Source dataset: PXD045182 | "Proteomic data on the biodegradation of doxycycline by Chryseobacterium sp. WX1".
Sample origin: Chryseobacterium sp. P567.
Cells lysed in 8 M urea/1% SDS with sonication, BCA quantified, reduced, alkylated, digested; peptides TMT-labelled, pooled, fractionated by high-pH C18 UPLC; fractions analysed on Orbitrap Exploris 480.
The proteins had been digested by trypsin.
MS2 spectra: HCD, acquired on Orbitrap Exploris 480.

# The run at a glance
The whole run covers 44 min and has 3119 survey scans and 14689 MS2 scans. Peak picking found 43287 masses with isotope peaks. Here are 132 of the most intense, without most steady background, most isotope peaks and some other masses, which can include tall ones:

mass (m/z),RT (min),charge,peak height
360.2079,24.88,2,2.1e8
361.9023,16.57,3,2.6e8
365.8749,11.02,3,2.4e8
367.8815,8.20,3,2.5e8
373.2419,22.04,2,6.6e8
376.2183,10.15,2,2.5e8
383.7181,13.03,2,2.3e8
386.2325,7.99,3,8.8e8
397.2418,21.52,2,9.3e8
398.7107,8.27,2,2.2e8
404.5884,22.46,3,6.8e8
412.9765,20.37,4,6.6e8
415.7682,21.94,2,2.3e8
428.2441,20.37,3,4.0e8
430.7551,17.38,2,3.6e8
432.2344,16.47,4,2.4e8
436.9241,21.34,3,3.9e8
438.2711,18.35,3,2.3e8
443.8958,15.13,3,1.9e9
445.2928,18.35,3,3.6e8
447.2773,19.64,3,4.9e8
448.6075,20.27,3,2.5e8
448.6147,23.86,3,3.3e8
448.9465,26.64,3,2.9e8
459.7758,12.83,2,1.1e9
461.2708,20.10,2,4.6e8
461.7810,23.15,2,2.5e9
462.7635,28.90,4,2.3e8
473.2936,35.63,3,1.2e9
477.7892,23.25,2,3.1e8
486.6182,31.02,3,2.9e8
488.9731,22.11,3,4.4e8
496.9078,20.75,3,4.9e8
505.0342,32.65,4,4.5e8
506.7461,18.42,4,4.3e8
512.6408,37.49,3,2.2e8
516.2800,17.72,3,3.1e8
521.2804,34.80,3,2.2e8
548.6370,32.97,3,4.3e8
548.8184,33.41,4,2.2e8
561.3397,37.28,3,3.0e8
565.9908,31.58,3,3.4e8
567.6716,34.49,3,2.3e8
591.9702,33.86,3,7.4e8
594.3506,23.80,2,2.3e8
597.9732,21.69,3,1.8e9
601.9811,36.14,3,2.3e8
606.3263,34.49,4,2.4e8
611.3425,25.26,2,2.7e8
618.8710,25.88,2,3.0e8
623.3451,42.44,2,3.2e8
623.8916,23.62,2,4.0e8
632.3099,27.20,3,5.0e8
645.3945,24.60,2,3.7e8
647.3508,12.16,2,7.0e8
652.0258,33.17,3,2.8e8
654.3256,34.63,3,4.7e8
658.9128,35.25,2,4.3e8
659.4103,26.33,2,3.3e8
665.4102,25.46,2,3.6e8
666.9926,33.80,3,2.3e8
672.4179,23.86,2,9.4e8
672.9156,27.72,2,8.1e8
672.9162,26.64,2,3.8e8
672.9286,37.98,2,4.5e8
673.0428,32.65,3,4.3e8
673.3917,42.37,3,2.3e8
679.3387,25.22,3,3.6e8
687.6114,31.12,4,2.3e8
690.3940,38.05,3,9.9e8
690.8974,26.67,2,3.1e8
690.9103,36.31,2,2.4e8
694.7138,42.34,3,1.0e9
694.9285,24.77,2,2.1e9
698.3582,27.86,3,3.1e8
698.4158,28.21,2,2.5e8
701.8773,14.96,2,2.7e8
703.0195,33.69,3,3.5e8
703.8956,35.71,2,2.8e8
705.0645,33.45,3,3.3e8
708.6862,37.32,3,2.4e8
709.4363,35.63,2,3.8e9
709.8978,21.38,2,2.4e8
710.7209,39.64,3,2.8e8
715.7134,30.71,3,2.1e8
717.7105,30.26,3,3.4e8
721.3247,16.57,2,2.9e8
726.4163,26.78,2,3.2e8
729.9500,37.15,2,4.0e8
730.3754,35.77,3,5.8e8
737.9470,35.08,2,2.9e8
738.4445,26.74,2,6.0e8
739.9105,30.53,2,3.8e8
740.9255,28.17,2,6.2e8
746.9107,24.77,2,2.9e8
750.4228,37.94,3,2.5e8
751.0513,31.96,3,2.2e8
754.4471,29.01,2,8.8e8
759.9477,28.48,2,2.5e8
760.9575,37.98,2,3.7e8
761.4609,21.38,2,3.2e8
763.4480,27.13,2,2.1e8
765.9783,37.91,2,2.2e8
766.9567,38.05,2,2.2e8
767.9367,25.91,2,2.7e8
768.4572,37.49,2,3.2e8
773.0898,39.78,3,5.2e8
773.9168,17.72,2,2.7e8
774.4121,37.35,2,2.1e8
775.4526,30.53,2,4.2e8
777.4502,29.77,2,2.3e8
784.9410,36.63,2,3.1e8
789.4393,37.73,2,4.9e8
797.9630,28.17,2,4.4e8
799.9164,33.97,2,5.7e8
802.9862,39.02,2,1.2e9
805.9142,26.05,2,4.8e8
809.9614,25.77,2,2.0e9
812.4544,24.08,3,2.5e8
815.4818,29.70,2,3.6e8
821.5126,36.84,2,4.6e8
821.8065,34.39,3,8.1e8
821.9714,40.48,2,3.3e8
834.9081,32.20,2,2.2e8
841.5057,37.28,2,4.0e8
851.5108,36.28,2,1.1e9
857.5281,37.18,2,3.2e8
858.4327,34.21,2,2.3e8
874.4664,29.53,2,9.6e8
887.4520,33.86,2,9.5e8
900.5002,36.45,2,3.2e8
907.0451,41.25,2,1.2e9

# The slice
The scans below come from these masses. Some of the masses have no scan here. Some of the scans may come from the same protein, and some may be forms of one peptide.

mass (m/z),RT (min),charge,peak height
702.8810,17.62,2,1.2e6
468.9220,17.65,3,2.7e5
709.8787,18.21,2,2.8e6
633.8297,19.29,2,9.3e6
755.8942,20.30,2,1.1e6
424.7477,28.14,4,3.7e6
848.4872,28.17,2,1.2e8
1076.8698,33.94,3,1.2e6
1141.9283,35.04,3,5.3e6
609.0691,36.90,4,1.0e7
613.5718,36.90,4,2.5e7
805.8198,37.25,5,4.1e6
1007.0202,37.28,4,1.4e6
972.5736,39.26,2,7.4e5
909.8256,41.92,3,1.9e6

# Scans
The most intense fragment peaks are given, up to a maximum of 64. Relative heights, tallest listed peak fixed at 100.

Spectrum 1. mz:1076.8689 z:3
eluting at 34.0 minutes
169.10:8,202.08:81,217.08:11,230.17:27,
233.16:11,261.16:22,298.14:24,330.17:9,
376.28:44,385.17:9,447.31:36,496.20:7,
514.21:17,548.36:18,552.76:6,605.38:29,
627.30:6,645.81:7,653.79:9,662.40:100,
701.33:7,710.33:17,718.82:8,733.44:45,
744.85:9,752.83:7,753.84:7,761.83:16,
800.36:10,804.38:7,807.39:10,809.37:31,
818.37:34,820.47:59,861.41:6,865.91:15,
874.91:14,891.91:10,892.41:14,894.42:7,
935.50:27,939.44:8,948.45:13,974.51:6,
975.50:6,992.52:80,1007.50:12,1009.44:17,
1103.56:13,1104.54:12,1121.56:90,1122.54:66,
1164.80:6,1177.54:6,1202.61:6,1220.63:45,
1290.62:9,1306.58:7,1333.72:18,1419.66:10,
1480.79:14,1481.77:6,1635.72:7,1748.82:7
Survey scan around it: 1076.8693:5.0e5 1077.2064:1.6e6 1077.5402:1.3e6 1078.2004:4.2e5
Assignment: LSDC(+57.02)SSK(+229.16)DPAESEIFLVEGDSAGGTAK(+229.16) [leaning, 65%] or LSDC(+57.02)SSK(+229.16)DPAESELFLVEGDSAGGTAK(+229.16) [doubtful, 30%]
The sequence fits with Ile and with Leu.
Marked peaks (top candidate): 376.28 y(1) +K(+229.16) | 447.31 y(2) +A | 548.36 y(3) +T | 605.38 y(4) +G | 662.40 y(5) +G | 733.44 y(6) +A | 820.47 y(7) +S | 935.50 y(8) +D | 992.52 y(9) +G | 1121.56 y(10) +E | 1220.63 y(11) +V | 1333.72 y(12) +L | 1480.79 y(13) +F | 1007.50 b(7) | 1290.62 b(10) +DPA | 645.81 b(10)++ | 1419.66 b(11) +E | 710.33 b(11)++ | 753.84 b(12)++ +S | 1635.72 b(13) +E | 818.37 b(13)++ | 1748.82 b(14) +I | 874.91 b(14)++ | 948.45 b(15)++ +F | 974.51 y(9)-H2O | 975.50 y(9)-NH3 | 1103.56 y(10)-H2O | 1202.61 y(11)-H2O | 298.14 b(3)-H2O | 552.76 b(8)-H2O++ | 701.33 b(11)-H2O++ | 744.85 b(12)-H2O++ | 809.37 b(13)-H2O++ | 865.91 b(14)-H2O++ | 939.44 b(15)-H2O++ | 169.10 PA internal | 217.08 ES internal | 233.16 IF-CO internal | 261.16 IF internal | 330.17 SEI internal | 385.17 PAES internal | 514.21 PAESE internal | 627.30 PAESEI internal | 230.17 cleaved tag

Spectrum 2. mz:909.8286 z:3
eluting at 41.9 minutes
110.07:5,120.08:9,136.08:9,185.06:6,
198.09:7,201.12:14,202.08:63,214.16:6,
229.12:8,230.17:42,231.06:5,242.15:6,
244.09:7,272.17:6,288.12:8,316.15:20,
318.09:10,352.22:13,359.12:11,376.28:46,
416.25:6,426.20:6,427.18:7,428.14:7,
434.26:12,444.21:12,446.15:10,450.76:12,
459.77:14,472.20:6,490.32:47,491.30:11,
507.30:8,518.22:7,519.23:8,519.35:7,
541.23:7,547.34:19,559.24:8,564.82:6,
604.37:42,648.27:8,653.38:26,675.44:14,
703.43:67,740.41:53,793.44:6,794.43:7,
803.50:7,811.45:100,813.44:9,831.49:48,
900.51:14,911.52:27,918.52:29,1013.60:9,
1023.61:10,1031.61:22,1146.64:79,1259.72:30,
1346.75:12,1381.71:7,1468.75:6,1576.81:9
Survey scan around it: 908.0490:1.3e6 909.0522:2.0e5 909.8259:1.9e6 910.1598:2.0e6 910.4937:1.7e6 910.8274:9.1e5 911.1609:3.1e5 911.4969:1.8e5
Assignment: (+229.16)-GFLGVQSLDLSN(+0.98)DQLVASYNK(+229.16) [leaning, 70%] or (+229.16)-GFLGVQSLDLSNDQLVASYNK(+229.16) isolated at M+1 [doubtful, 15%]
A deamidated peptide is hard to tell from a heavier isotope of the unmodified one.
Marked peaks (top candidate): 376.28 y(1) +K(+229.16) | 490.32 y(2) +N | 653.38 y(3) +Y | 740.41 y(4) +S | 811.45 y(5) +A | 1023.61 y(7) +LV | 1381.71 y(10) +N(+0.98)DQ | 1468.75 y(11) +S | 434.26 b(2) +(+229.16)-GF | 547.34 b(3) +L | 604.37 b(4) +G | 703.43 b(5) +V | 831.49 b(6) +Q | 918.52 b(7) +S | 1031.61 b(8) +L | 1146.64 b(9) +D | 1259.72 b(10) +L | 1346.75 b(11) +S | 1576.81 b(13) +N(+0.98)D | 793.44 y(5)-H2O | 794.43 y(5)-NH3 | 416.25 b(2)-H2O | 900.51 b(7)-H2O | 1013.60 b(8)-H2O | 519.35 a(3) | 675.44 a(5) | 803.50 a(6) | 201.12 SL internal | 214.16 QL-CO internal | 229.12 LD internal | 231.06 N(+0.98)D internal | 242.15 QL internal | 244.09 DQ internal | 316.15 SLD internal | 318.09 SN(+0.98)D internal | 359.12 N(+0.98)DQ internal | 444.21 QSLD internal | 446.15 SN(+0.98)DQ internal | 472.20 N(+0.98)DQL internal | 120.08 immonium F | 136.08 immonium Y | 230.17 cleaved tag

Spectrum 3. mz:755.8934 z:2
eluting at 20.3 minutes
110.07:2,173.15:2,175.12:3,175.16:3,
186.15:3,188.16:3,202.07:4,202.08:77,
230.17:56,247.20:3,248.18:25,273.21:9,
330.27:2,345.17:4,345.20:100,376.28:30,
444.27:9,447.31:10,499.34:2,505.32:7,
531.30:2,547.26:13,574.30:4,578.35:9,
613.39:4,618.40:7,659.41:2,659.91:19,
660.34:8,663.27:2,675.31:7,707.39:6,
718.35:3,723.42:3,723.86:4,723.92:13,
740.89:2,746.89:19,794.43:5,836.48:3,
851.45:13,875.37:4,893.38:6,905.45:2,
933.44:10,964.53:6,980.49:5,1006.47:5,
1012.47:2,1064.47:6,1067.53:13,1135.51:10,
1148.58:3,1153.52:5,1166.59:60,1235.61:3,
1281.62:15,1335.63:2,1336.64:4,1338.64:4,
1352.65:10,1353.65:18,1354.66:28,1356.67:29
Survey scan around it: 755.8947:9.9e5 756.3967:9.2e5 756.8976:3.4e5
Assignment: (+229.16)-N(+0.98)VSEGSEMAK(+229.16) [confident, 99%]
Marked peaks: 376.28 y(1) +K(+229.16) | 447.31 y(2) +A | 578.35 y(3) +M | 707.39 y(4) +E | 794.43 y(5) +S | 851.45 y(6) +G | 980.49 y(7) +E | 1067.53 y(8) +S | 1166.59 y(9) +V | 345.20 b(1) +(+229.16)-N(+0.98) | 444.27 b(2) +V | 531.30 b(3) +S | 660.34 b(4) +E | 933.44 b(7) +GSE | 1064.47 b(8) +M | 1135.51 b(9) +A | 1148.58 y(9)-H2O | 905.45 a(7) | 746.89 precursor-H2O++ | 230.17 cleaved tag

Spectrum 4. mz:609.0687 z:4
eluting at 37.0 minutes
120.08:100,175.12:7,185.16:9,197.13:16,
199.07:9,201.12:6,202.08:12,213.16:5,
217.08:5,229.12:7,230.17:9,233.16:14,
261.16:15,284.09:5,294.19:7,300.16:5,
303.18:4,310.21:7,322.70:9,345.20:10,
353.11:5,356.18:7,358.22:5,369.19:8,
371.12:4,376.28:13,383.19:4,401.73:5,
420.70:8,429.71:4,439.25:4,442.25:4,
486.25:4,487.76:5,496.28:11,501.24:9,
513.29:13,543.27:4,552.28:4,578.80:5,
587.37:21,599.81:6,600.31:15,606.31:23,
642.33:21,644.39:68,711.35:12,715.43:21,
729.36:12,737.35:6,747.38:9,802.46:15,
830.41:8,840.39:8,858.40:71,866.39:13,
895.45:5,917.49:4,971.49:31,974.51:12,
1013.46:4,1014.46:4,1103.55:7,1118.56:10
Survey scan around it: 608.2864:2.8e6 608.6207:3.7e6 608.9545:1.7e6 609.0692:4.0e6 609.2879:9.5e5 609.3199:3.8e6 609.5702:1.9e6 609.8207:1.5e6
Assignment: (+229.16)-DPAESEIFLVEGDSAGGT(-18.01)AK(+229.16) [tentative, 60%] or (+229.16)-DPAESELFLVEGDSAGGT(-18.01)AK(+229.16) [doubtful, 30%]
The sequence fits with Ile and with Leu.
Marked peaks (top candidate): 376.28 y(1) +K(+229.16) | 587.37 y(4) +GT(-18.01)A | 294.19 y(4)++ | 644.39 y(5) +G | 322.70 y(5)++ | 715.43 y(6) +A | 358.22 y(6)++ | 802.46 y(7) +S | 401.73 y(7)++ | 917.49 y(8) +D | 974.51 y(9) +G | 487.76 y(9)++ | 1103.55 y(10) +E | 552.28 y(10)++ | 345.20 b(1) +(+229.16)-D | 442.25 b(2) +P | 513.29 b(3) +A | 642.33 b(4) +E | 729.36 b(5) +S | 858.40 b(6) +E | 971.49 b(7) +I | 1118.56 b(8) +F | 543.27 y(10)-H2O++ | 711.35 b(5)-H2O | 840.39 b(6)-H2O | 830.41 a(6) | 185.16 LV-CO internal | 199.07 ES-H2O internal | 201.12 VE-CO internal | 213.16 LV internal | 217.08 ES internal | 229.12 VE internal | 233.16 IF-CO internal | 261.16 IF internal | 120.08 immonium F | 230.17 cleaved tag

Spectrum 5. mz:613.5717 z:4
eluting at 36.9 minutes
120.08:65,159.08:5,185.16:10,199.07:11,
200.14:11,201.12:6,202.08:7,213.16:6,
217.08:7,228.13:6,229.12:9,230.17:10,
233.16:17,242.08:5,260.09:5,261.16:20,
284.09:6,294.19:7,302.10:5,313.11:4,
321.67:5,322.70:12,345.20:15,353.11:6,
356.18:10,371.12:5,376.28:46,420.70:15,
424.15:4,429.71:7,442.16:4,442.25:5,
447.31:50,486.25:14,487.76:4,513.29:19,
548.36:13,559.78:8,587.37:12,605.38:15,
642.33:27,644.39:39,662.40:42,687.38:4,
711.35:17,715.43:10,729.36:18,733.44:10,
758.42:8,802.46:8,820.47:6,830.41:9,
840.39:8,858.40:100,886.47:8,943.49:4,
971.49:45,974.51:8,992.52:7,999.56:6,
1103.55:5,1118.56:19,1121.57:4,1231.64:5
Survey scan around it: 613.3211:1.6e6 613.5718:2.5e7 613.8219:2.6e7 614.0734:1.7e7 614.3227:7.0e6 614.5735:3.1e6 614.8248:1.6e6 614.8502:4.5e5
Assignment: (+229.16)-DPAESEIFLVEGDSAGGTAK(+229.16) [tentative, 50%] or (+229.16)-DPAESELFLVEGDSAGGTAK(+229.16) [tentative, 50%]
The sequence fits with Ile and with Leu.
Marked peaks (top candidate): 376.28 y(1) +K(+229.16) | 447.31 y(2) +A | 548.36 y(3) +T | 605.38 y(4) +G | 662.40 y(5) +G | 733.44 y(6) +A | 820.47 y(7) +S | 992.52 y(9) +GD | 1121.57 y(10) +E | 345.20 b(1) +(+229.16)-D | 442.25 b(2) +P | 513.29 b(3) +A | 642.33 b(4) +E | 729.36 b(5) +S | 858.40 b(6) +E | 971.49 b(7) +I | 1118.56 b(8) +F | 1231.64 b(9) +L | 587.37 y(4)-H2O | 294.19 y(4)-H2O++ | 644.39 y(5)-H2O | 322.70 y(5)-H2O++ | 715.43 y(6)-H2O | 802.46 y(7)-H2O | 974.51 y(9)-H2O | 487.76 y(9)-H2O++ | 1103.55 y(10)-H2O | 711.35 b(5)-H2O | 840.39 b(6)-H2O | 830.41 a(6) | 943.49 a(7) | 159.08 SA internal | 185.16 LV-CO internal | 199.07 ES-H2O internal | 201.12 VE-CO internal | 213.16 LV internal | 217.08 ES internal | 229.12 VE internal | 233.16 IF-CO internal | 242.08 GDS-H2O internal | 260.09 GDS internal | 261.16 IF internal | 284.09 EGD-H2O internal | 302.10 EGD internal | 120.08 immonium F | 230.17 cleaved tag

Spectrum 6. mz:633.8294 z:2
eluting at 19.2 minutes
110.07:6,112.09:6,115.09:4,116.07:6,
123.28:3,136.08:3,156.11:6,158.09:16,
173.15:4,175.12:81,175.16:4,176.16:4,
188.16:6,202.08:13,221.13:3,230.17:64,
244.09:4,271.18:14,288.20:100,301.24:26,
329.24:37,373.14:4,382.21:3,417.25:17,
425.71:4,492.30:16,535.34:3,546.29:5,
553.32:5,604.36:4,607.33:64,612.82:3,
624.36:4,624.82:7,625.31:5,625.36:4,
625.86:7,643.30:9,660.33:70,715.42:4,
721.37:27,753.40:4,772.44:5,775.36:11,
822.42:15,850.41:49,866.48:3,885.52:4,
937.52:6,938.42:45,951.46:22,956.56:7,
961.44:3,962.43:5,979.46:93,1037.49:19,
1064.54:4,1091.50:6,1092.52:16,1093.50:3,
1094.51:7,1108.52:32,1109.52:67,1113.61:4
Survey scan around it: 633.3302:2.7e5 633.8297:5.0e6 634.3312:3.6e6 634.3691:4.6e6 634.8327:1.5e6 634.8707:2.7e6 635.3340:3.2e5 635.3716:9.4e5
Assignment: (+229.16)-VYDNEEIR [confident, 99%]
Marked peaks: 175.12 y(1) +R | 288.20 y(2) +I | 417.25 y(3) +E | 546.29 y(4) +E | 660.33 y(5) +N | 775.36 y(6) +D | 938.42 y(7) +Y | 329.24 b(1) +(+229.16)-V | 492.30 b(2) +Y | 607.33 b(3) +D | 721.37 b(4) +N | 850.41 b(5) +E | 979.46 b(6) +E | 158.09 y(1)-NH3 | 271.18 y(2)-NH3 | 643.30 y(5)-NH3 | 961.44 b(6)-H2O | 962.43 b(6)-NH3 | 301.24 a(1) | 822.42 a(5) | 951.46 a(6) | 624.82 precursor-H2O++ | 244.09 NE internal | 373.14 NEE internal | 112.09 immonium R-NH3 | 136.08 immonium Y | 230.17 cleaved tag

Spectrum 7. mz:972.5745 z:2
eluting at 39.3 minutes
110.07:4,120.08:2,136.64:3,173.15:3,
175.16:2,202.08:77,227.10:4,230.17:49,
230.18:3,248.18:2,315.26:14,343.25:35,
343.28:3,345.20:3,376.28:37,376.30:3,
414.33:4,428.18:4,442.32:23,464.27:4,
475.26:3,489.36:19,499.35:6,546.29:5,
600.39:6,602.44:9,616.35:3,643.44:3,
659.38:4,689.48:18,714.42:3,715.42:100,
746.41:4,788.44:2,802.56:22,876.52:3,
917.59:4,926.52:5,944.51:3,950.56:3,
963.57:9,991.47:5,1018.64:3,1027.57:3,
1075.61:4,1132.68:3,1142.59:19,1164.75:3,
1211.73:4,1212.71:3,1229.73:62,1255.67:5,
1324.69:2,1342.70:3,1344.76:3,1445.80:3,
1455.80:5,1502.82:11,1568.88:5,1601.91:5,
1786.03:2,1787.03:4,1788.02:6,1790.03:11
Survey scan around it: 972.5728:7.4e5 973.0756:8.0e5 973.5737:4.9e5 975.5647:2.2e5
Assignment: (+229.16)-LVGTDPNTDISLLK(+229.16) [confident, 99%]
Marked peaks: 376.28 y(1) +K(+229.16) | 489.36 y(2) +L | 602.44 y(3) +L | 689.48 y(4) +S | 802.56 y(5) +I | 917.59 y(6) +D | 1018.64 y(7) +T | 1132.68 y(8) +N | 1229.73 y(9) +P | 1344.76 y(10) +D | 1445.80 y(11) +T | 1502.82 y(12) +G | 1601.91 y(13) +V | 343.25 b(1) +(+229.16)-L | 442.32 b(2) +V | 499.35 b(3) +G | 600.39 b(4) +T | 715.42 b(5) +D | 926.52 b(7) +PN | 1142.59 b(9) +TD | 1255.67 b(10) +I | 1342.70 b(11) +S | 1455.80 b(12) +L | 1568.88 b(13) +L | 1211.73 y(9)-H2O | 1212.71 y(9)-NH3 | 1324.69 b(11)-H2O | 315.26 a(1) | 414.33 a(2) | 963.57 precursor-H2O++ | 428.18 TDPN internal | 230.17 cleaved tag

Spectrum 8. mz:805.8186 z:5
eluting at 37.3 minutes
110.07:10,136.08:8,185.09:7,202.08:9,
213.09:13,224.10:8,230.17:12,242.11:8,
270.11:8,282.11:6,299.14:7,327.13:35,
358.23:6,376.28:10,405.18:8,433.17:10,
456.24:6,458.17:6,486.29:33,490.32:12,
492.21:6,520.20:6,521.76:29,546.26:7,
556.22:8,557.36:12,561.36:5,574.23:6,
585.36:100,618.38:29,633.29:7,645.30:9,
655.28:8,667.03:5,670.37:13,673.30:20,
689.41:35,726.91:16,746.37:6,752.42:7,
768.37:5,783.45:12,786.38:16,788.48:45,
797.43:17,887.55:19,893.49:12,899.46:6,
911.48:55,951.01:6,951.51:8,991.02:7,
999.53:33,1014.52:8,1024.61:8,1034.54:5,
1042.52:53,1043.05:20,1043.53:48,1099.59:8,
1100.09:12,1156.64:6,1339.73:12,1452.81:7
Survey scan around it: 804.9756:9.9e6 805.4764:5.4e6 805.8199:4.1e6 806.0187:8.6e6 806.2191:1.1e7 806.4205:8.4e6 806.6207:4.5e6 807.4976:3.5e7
Assignment: (+229.16)-QQVPDNMPSGMGSGVIISPDGYIISNNHVVAGANK(+229.16) [confident, 99%]
Marked peaks: 376.28 y(1) +K(+229.16) | 490.32 y(2) +N | 561.36 y(3) +A | 618.38 y(4) +G | 689.41 y(5) +A | 788.48 y(6) +V | 887.55 y(7) +V | 1024.61 y(8) +H | 1339.73 y(11) +SNN | 670.37 y(11)++ | 1452.81 y(12) +I | 726.91 y(12)++ | 783.45 y(13)++ +I | 893.49 y(15)++ +GY | 951.01 y(16)++ +D | 999.53 y(17)++ +P | 1043.05 y(18)++ +S | 1099.59 y(19)++ +I | 358.23 b(1) +(+229.16)-Q | 486.29 b(2) +Q | 585.36 b(3) +V | 797.43 b(5) +PD | 911.48 b(6) +N | 1042.52 b(7) +M | 991.02 y(17)-NH3++ | 1034.54 y(18)-NH3++ | 557.36 a(3) | 1014.52 a(7) | 185.09 PS internal | 213.09 PD internal | 224.10 PSG-H2O internal | 242.11 PSG internal | 270.11 PDG internal | 327.13 PDN internal | 433.17 PDGY internal | 458.17 PDNM internal | 546.26 PDGYI internal | 110.07 immonium H | 136.08 immonium Y | 230.17 cleaved tag | 951.51 y(16)++ iso1 | 1100.09 y(19)++ iso1

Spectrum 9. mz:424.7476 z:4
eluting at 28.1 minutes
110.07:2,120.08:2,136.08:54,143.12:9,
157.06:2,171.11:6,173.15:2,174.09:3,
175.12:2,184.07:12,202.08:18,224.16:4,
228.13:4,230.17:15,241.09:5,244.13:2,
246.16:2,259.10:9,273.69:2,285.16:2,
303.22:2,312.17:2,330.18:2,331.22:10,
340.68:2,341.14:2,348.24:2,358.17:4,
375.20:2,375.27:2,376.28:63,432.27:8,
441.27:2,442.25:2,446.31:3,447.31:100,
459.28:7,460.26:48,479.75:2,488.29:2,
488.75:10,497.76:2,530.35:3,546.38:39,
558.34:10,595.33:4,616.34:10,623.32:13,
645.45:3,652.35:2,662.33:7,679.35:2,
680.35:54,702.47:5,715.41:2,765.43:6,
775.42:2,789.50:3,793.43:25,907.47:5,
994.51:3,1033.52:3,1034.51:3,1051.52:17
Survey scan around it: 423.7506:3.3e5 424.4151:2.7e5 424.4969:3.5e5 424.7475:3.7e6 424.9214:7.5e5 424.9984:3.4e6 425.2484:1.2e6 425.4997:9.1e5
Assignment: (+229.16)-TEYGLNSGVVAK(+229.16) [confident, 99%]
Marked peaks: 376.28 y(1) +K(+229.16) | 447.31 y(2) +A | 224.16 y(2)++ | 546.38 y(3) +V | 273.69 y(3)++ | 645.45 y(4) +V | 702.47 y(5) +G | 789.50 y(6) +S | 331.22 b(1) +(+229.16)-T | 460.26 b(2) +E | 623.32 b(3) +Y | 680.35 b(4) +G | 793.43 b(5) +L | 907.47 b(6) +N | 994.51 b(7) +S | 1051.52 b(8) +G | 442.25 b(2)-H2O | 662.33 b(4)-H2O | 775.42 b(5)-H2O | 1033.52 b(8)-H2O | 1034.51 b(8)-NH3 | 303.22 a(1) | 432.27 a(2) | 595.33 a(3) | 652.35 a(4) | 765.43 a(5) | 143.12 GL-CO internal | 171.11 GL internal | 228.13 LN internal | 241.09 NSG-H2O internal | 244.13 SGV internal | 259.10 NSG internal | 285.16 GLN internal | 358.17 NSGV internal | 136.08 immonium Y | 230.17 cleaved tag

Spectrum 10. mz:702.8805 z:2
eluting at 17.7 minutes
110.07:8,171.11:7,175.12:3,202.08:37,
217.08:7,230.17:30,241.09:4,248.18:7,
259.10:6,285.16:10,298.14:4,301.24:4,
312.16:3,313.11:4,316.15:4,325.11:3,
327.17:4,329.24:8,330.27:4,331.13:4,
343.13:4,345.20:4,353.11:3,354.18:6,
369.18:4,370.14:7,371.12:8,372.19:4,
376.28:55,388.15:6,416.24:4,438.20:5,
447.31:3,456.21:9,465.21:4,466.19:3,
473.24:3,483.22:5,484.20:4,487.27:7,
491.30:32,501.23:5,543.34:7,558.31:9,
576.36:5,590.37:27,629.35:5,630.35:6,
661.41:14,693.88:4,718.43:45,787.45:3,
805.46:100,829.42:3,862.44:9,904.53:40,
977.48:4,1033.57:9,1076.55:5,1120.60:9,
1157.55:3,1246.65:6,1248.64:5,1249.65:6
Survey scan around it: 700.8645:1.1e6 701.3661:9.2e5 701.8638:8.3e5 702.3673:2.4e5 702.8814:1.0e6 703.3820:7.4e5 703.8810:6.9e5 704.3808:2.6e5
Assignment: LGNSEVSGAVDK(+229.16) [confident, 99%]
Marked peaks: 376.28 y(1) +K(+229.16) | 491.30 y(2) +D | 590.37 y(3) +V | 661.41 y(4) +A | 718.43 y(5) +G | 805.46 y(6) +S | 904.53 y(7) +V | 1033.57 y(8) +E | 1120.60 y(9) +S | 171.11 b(2) +LG | 285.16 b(3) +N | 372.19 b(4) +S | 501.23 b(5) +E | 787.45 y(6)-H2O | 354.18 b(4)-H2O | 483.22 b(5)-H2O | 484.20 b(5)-NH3 | 473.24 a(5) | 693.88 precursor-H2O++ | 217.08 SE internal | 241.09 GNS-H2O internal | 259.10 GNS internal | 298.14 SEV-H2O internal | 313.11 NSE-H2O internal | 316.15 SEV internal | 331.13 NSE internal | 388.15 GNSE internal | 230.17 cleaved tag

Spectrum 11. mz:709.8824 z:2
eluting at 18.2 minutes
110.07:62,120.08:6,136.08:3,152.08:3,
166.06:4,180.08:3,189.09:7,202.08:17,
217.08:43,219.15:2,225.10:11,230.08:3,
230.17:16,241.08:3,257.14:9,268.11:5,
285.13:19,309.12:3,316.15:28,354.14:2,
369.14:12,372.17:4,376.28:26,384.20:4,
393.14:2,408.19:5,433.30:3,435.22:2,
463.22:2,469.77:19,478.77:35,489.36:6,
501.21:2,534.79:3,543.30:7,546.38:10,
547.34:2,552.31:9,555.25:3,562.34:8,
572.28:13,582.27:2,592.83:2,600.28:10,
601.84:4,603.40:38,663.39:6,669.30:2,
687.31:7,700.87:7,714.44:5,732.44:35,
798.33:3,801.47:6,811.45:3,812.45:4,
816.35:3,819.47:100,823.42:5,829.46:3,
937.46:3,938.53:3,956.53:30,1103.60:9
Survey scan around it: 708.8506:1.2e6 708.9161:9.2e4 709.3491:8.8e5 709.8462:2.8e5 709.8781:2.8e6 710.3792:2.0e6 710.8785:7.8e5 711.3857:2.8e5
Assignment: SEVFHSEGGLK(+229.16) [fairly confident, 90%]
Marked peaks: 376.28 y(1) +K(+229.16) | 489.36 y(2) +L | 546.38 y(3) +G | 603.40 y(4) +G | 732.44 y(5) +E | 819.47 y(6) +S | 956.53 y(7) +H | 478.77 y(7)++ | 1103.60 y(8) +F | 552.31 y(8)++ | 601.84 y(9)++ +V | 217.08 b(2) +SE | 316.15 b(3) +V | 463.22 b(4) +F | 600.28 b(5) +H | 687.31 b(6) +S | 816.35 b(7) +E | 714.44 y(5)-H2O | 801.47 y(6)-H2O | 938.53 y(7)-H2O | 469.77 y(7)-H2O++ | 543.30 y(8)-H2O++ | 592.83 y(9)-H2O++ | 582.27 b(5)-H2O | 669.30 b(6)-H2O | 798.33 b(7)-H2O | 189.09 a(2) | 435.22 a(4) | 572.28 a(5) | 700.87 precursor-H2O++ | 225.10 HS internal | 257.14 FH-CO internal | 285.13 FH internal | 372.17 FHS internal | 384.20 VFH internal | 501.21 FHSE internal | 110.07 immonium H | 120.08 immonium F | 230.17 cleaved tag

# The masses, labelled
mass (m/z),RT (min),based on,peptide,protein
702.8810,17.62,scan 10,LGNSEVSGAVDK(+229.16),gyrB
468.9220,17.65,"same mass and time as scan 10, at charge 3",LGNSEVSGAVDK(+229.16),gyrB
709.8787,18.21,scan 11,SEVFHSEGGLK(+229.16),gyrB
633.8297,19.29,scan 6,(+229.16)-VYDNEEIR,gyrB
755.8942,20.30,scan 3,(+229.16)-N(+0.98)VSEGSEMAK(+229.16),PDZ domain-containing protein (A0A411DNM0)
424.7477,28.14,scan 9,(+229.16)-TEYGLNSGVVAK(+229.16),PDZ domain-containing protein (A0A411DNM0)
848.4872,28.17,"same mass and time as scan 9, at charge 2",(+229.16)-TEYGLNSGVVAK(+229.16),PDZ domain-containing protein (A0A411DNM0)
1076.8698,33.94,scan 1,LSDC(+57.02)SSK(+229.16)DPAESEIFLVEGDSAGGTAK(+229.16) (I or L uncertain),gyrB
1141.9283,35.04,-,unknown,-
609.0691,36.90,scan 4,(+229.16)-DPAESEIFLVEGDSAGGT(-18.01)AK(+229.16) (I or L uncertain),gyrB
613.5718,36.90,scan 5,(+229.16)-DPAESEIFLVEGDSAGGTAK(+229.16) (I or L uncertain),gyrB
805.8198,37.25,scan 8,(+229.16)-QQVPDNMPSGMGSGVIISPDGYIISNNHVVAGANK(+229.16),PDZ domain-containing protein (A0A411DNM0)
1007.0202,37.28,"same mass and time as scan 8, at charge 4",(+229.16)-QQVPDNMPSGMGSGVIISPDGYIISNNHVVAGANK(+229.16),PDZ domain-containing protein (A0A411DNM0)
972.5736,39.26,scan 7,(+229.16)-LVGTDPNTDISLLK(+229.16),PDZ domain-containing protein (A0A411DNM0)
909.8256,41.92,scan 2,(+229.16)-GFLGVQSLDLSN(+0.98)DQLVASYNK(+229.16) (uncertain),PDZ domain-containing protein (A0A411DNM0)

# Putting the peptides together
- Scans 1, 4, 5, 6, 10 and 11: 5 peptides of DNA gyrase subunit B (gyrB, A0A411DLW2, Chryseobacterium indologenes). These scans cover residues 218-228, 345-356, 412-438 and 466-473 of its 644 residues.
- Scans 2, 3, 7, 8 and 9: 5 peptides of PDZ domain-containing protein (EU348_12490, A0A411DNM0, Chryseobacterium indologenes). These scans cover residues 111-145, 160-173, 302-322 and 434-455 of its 508 residues.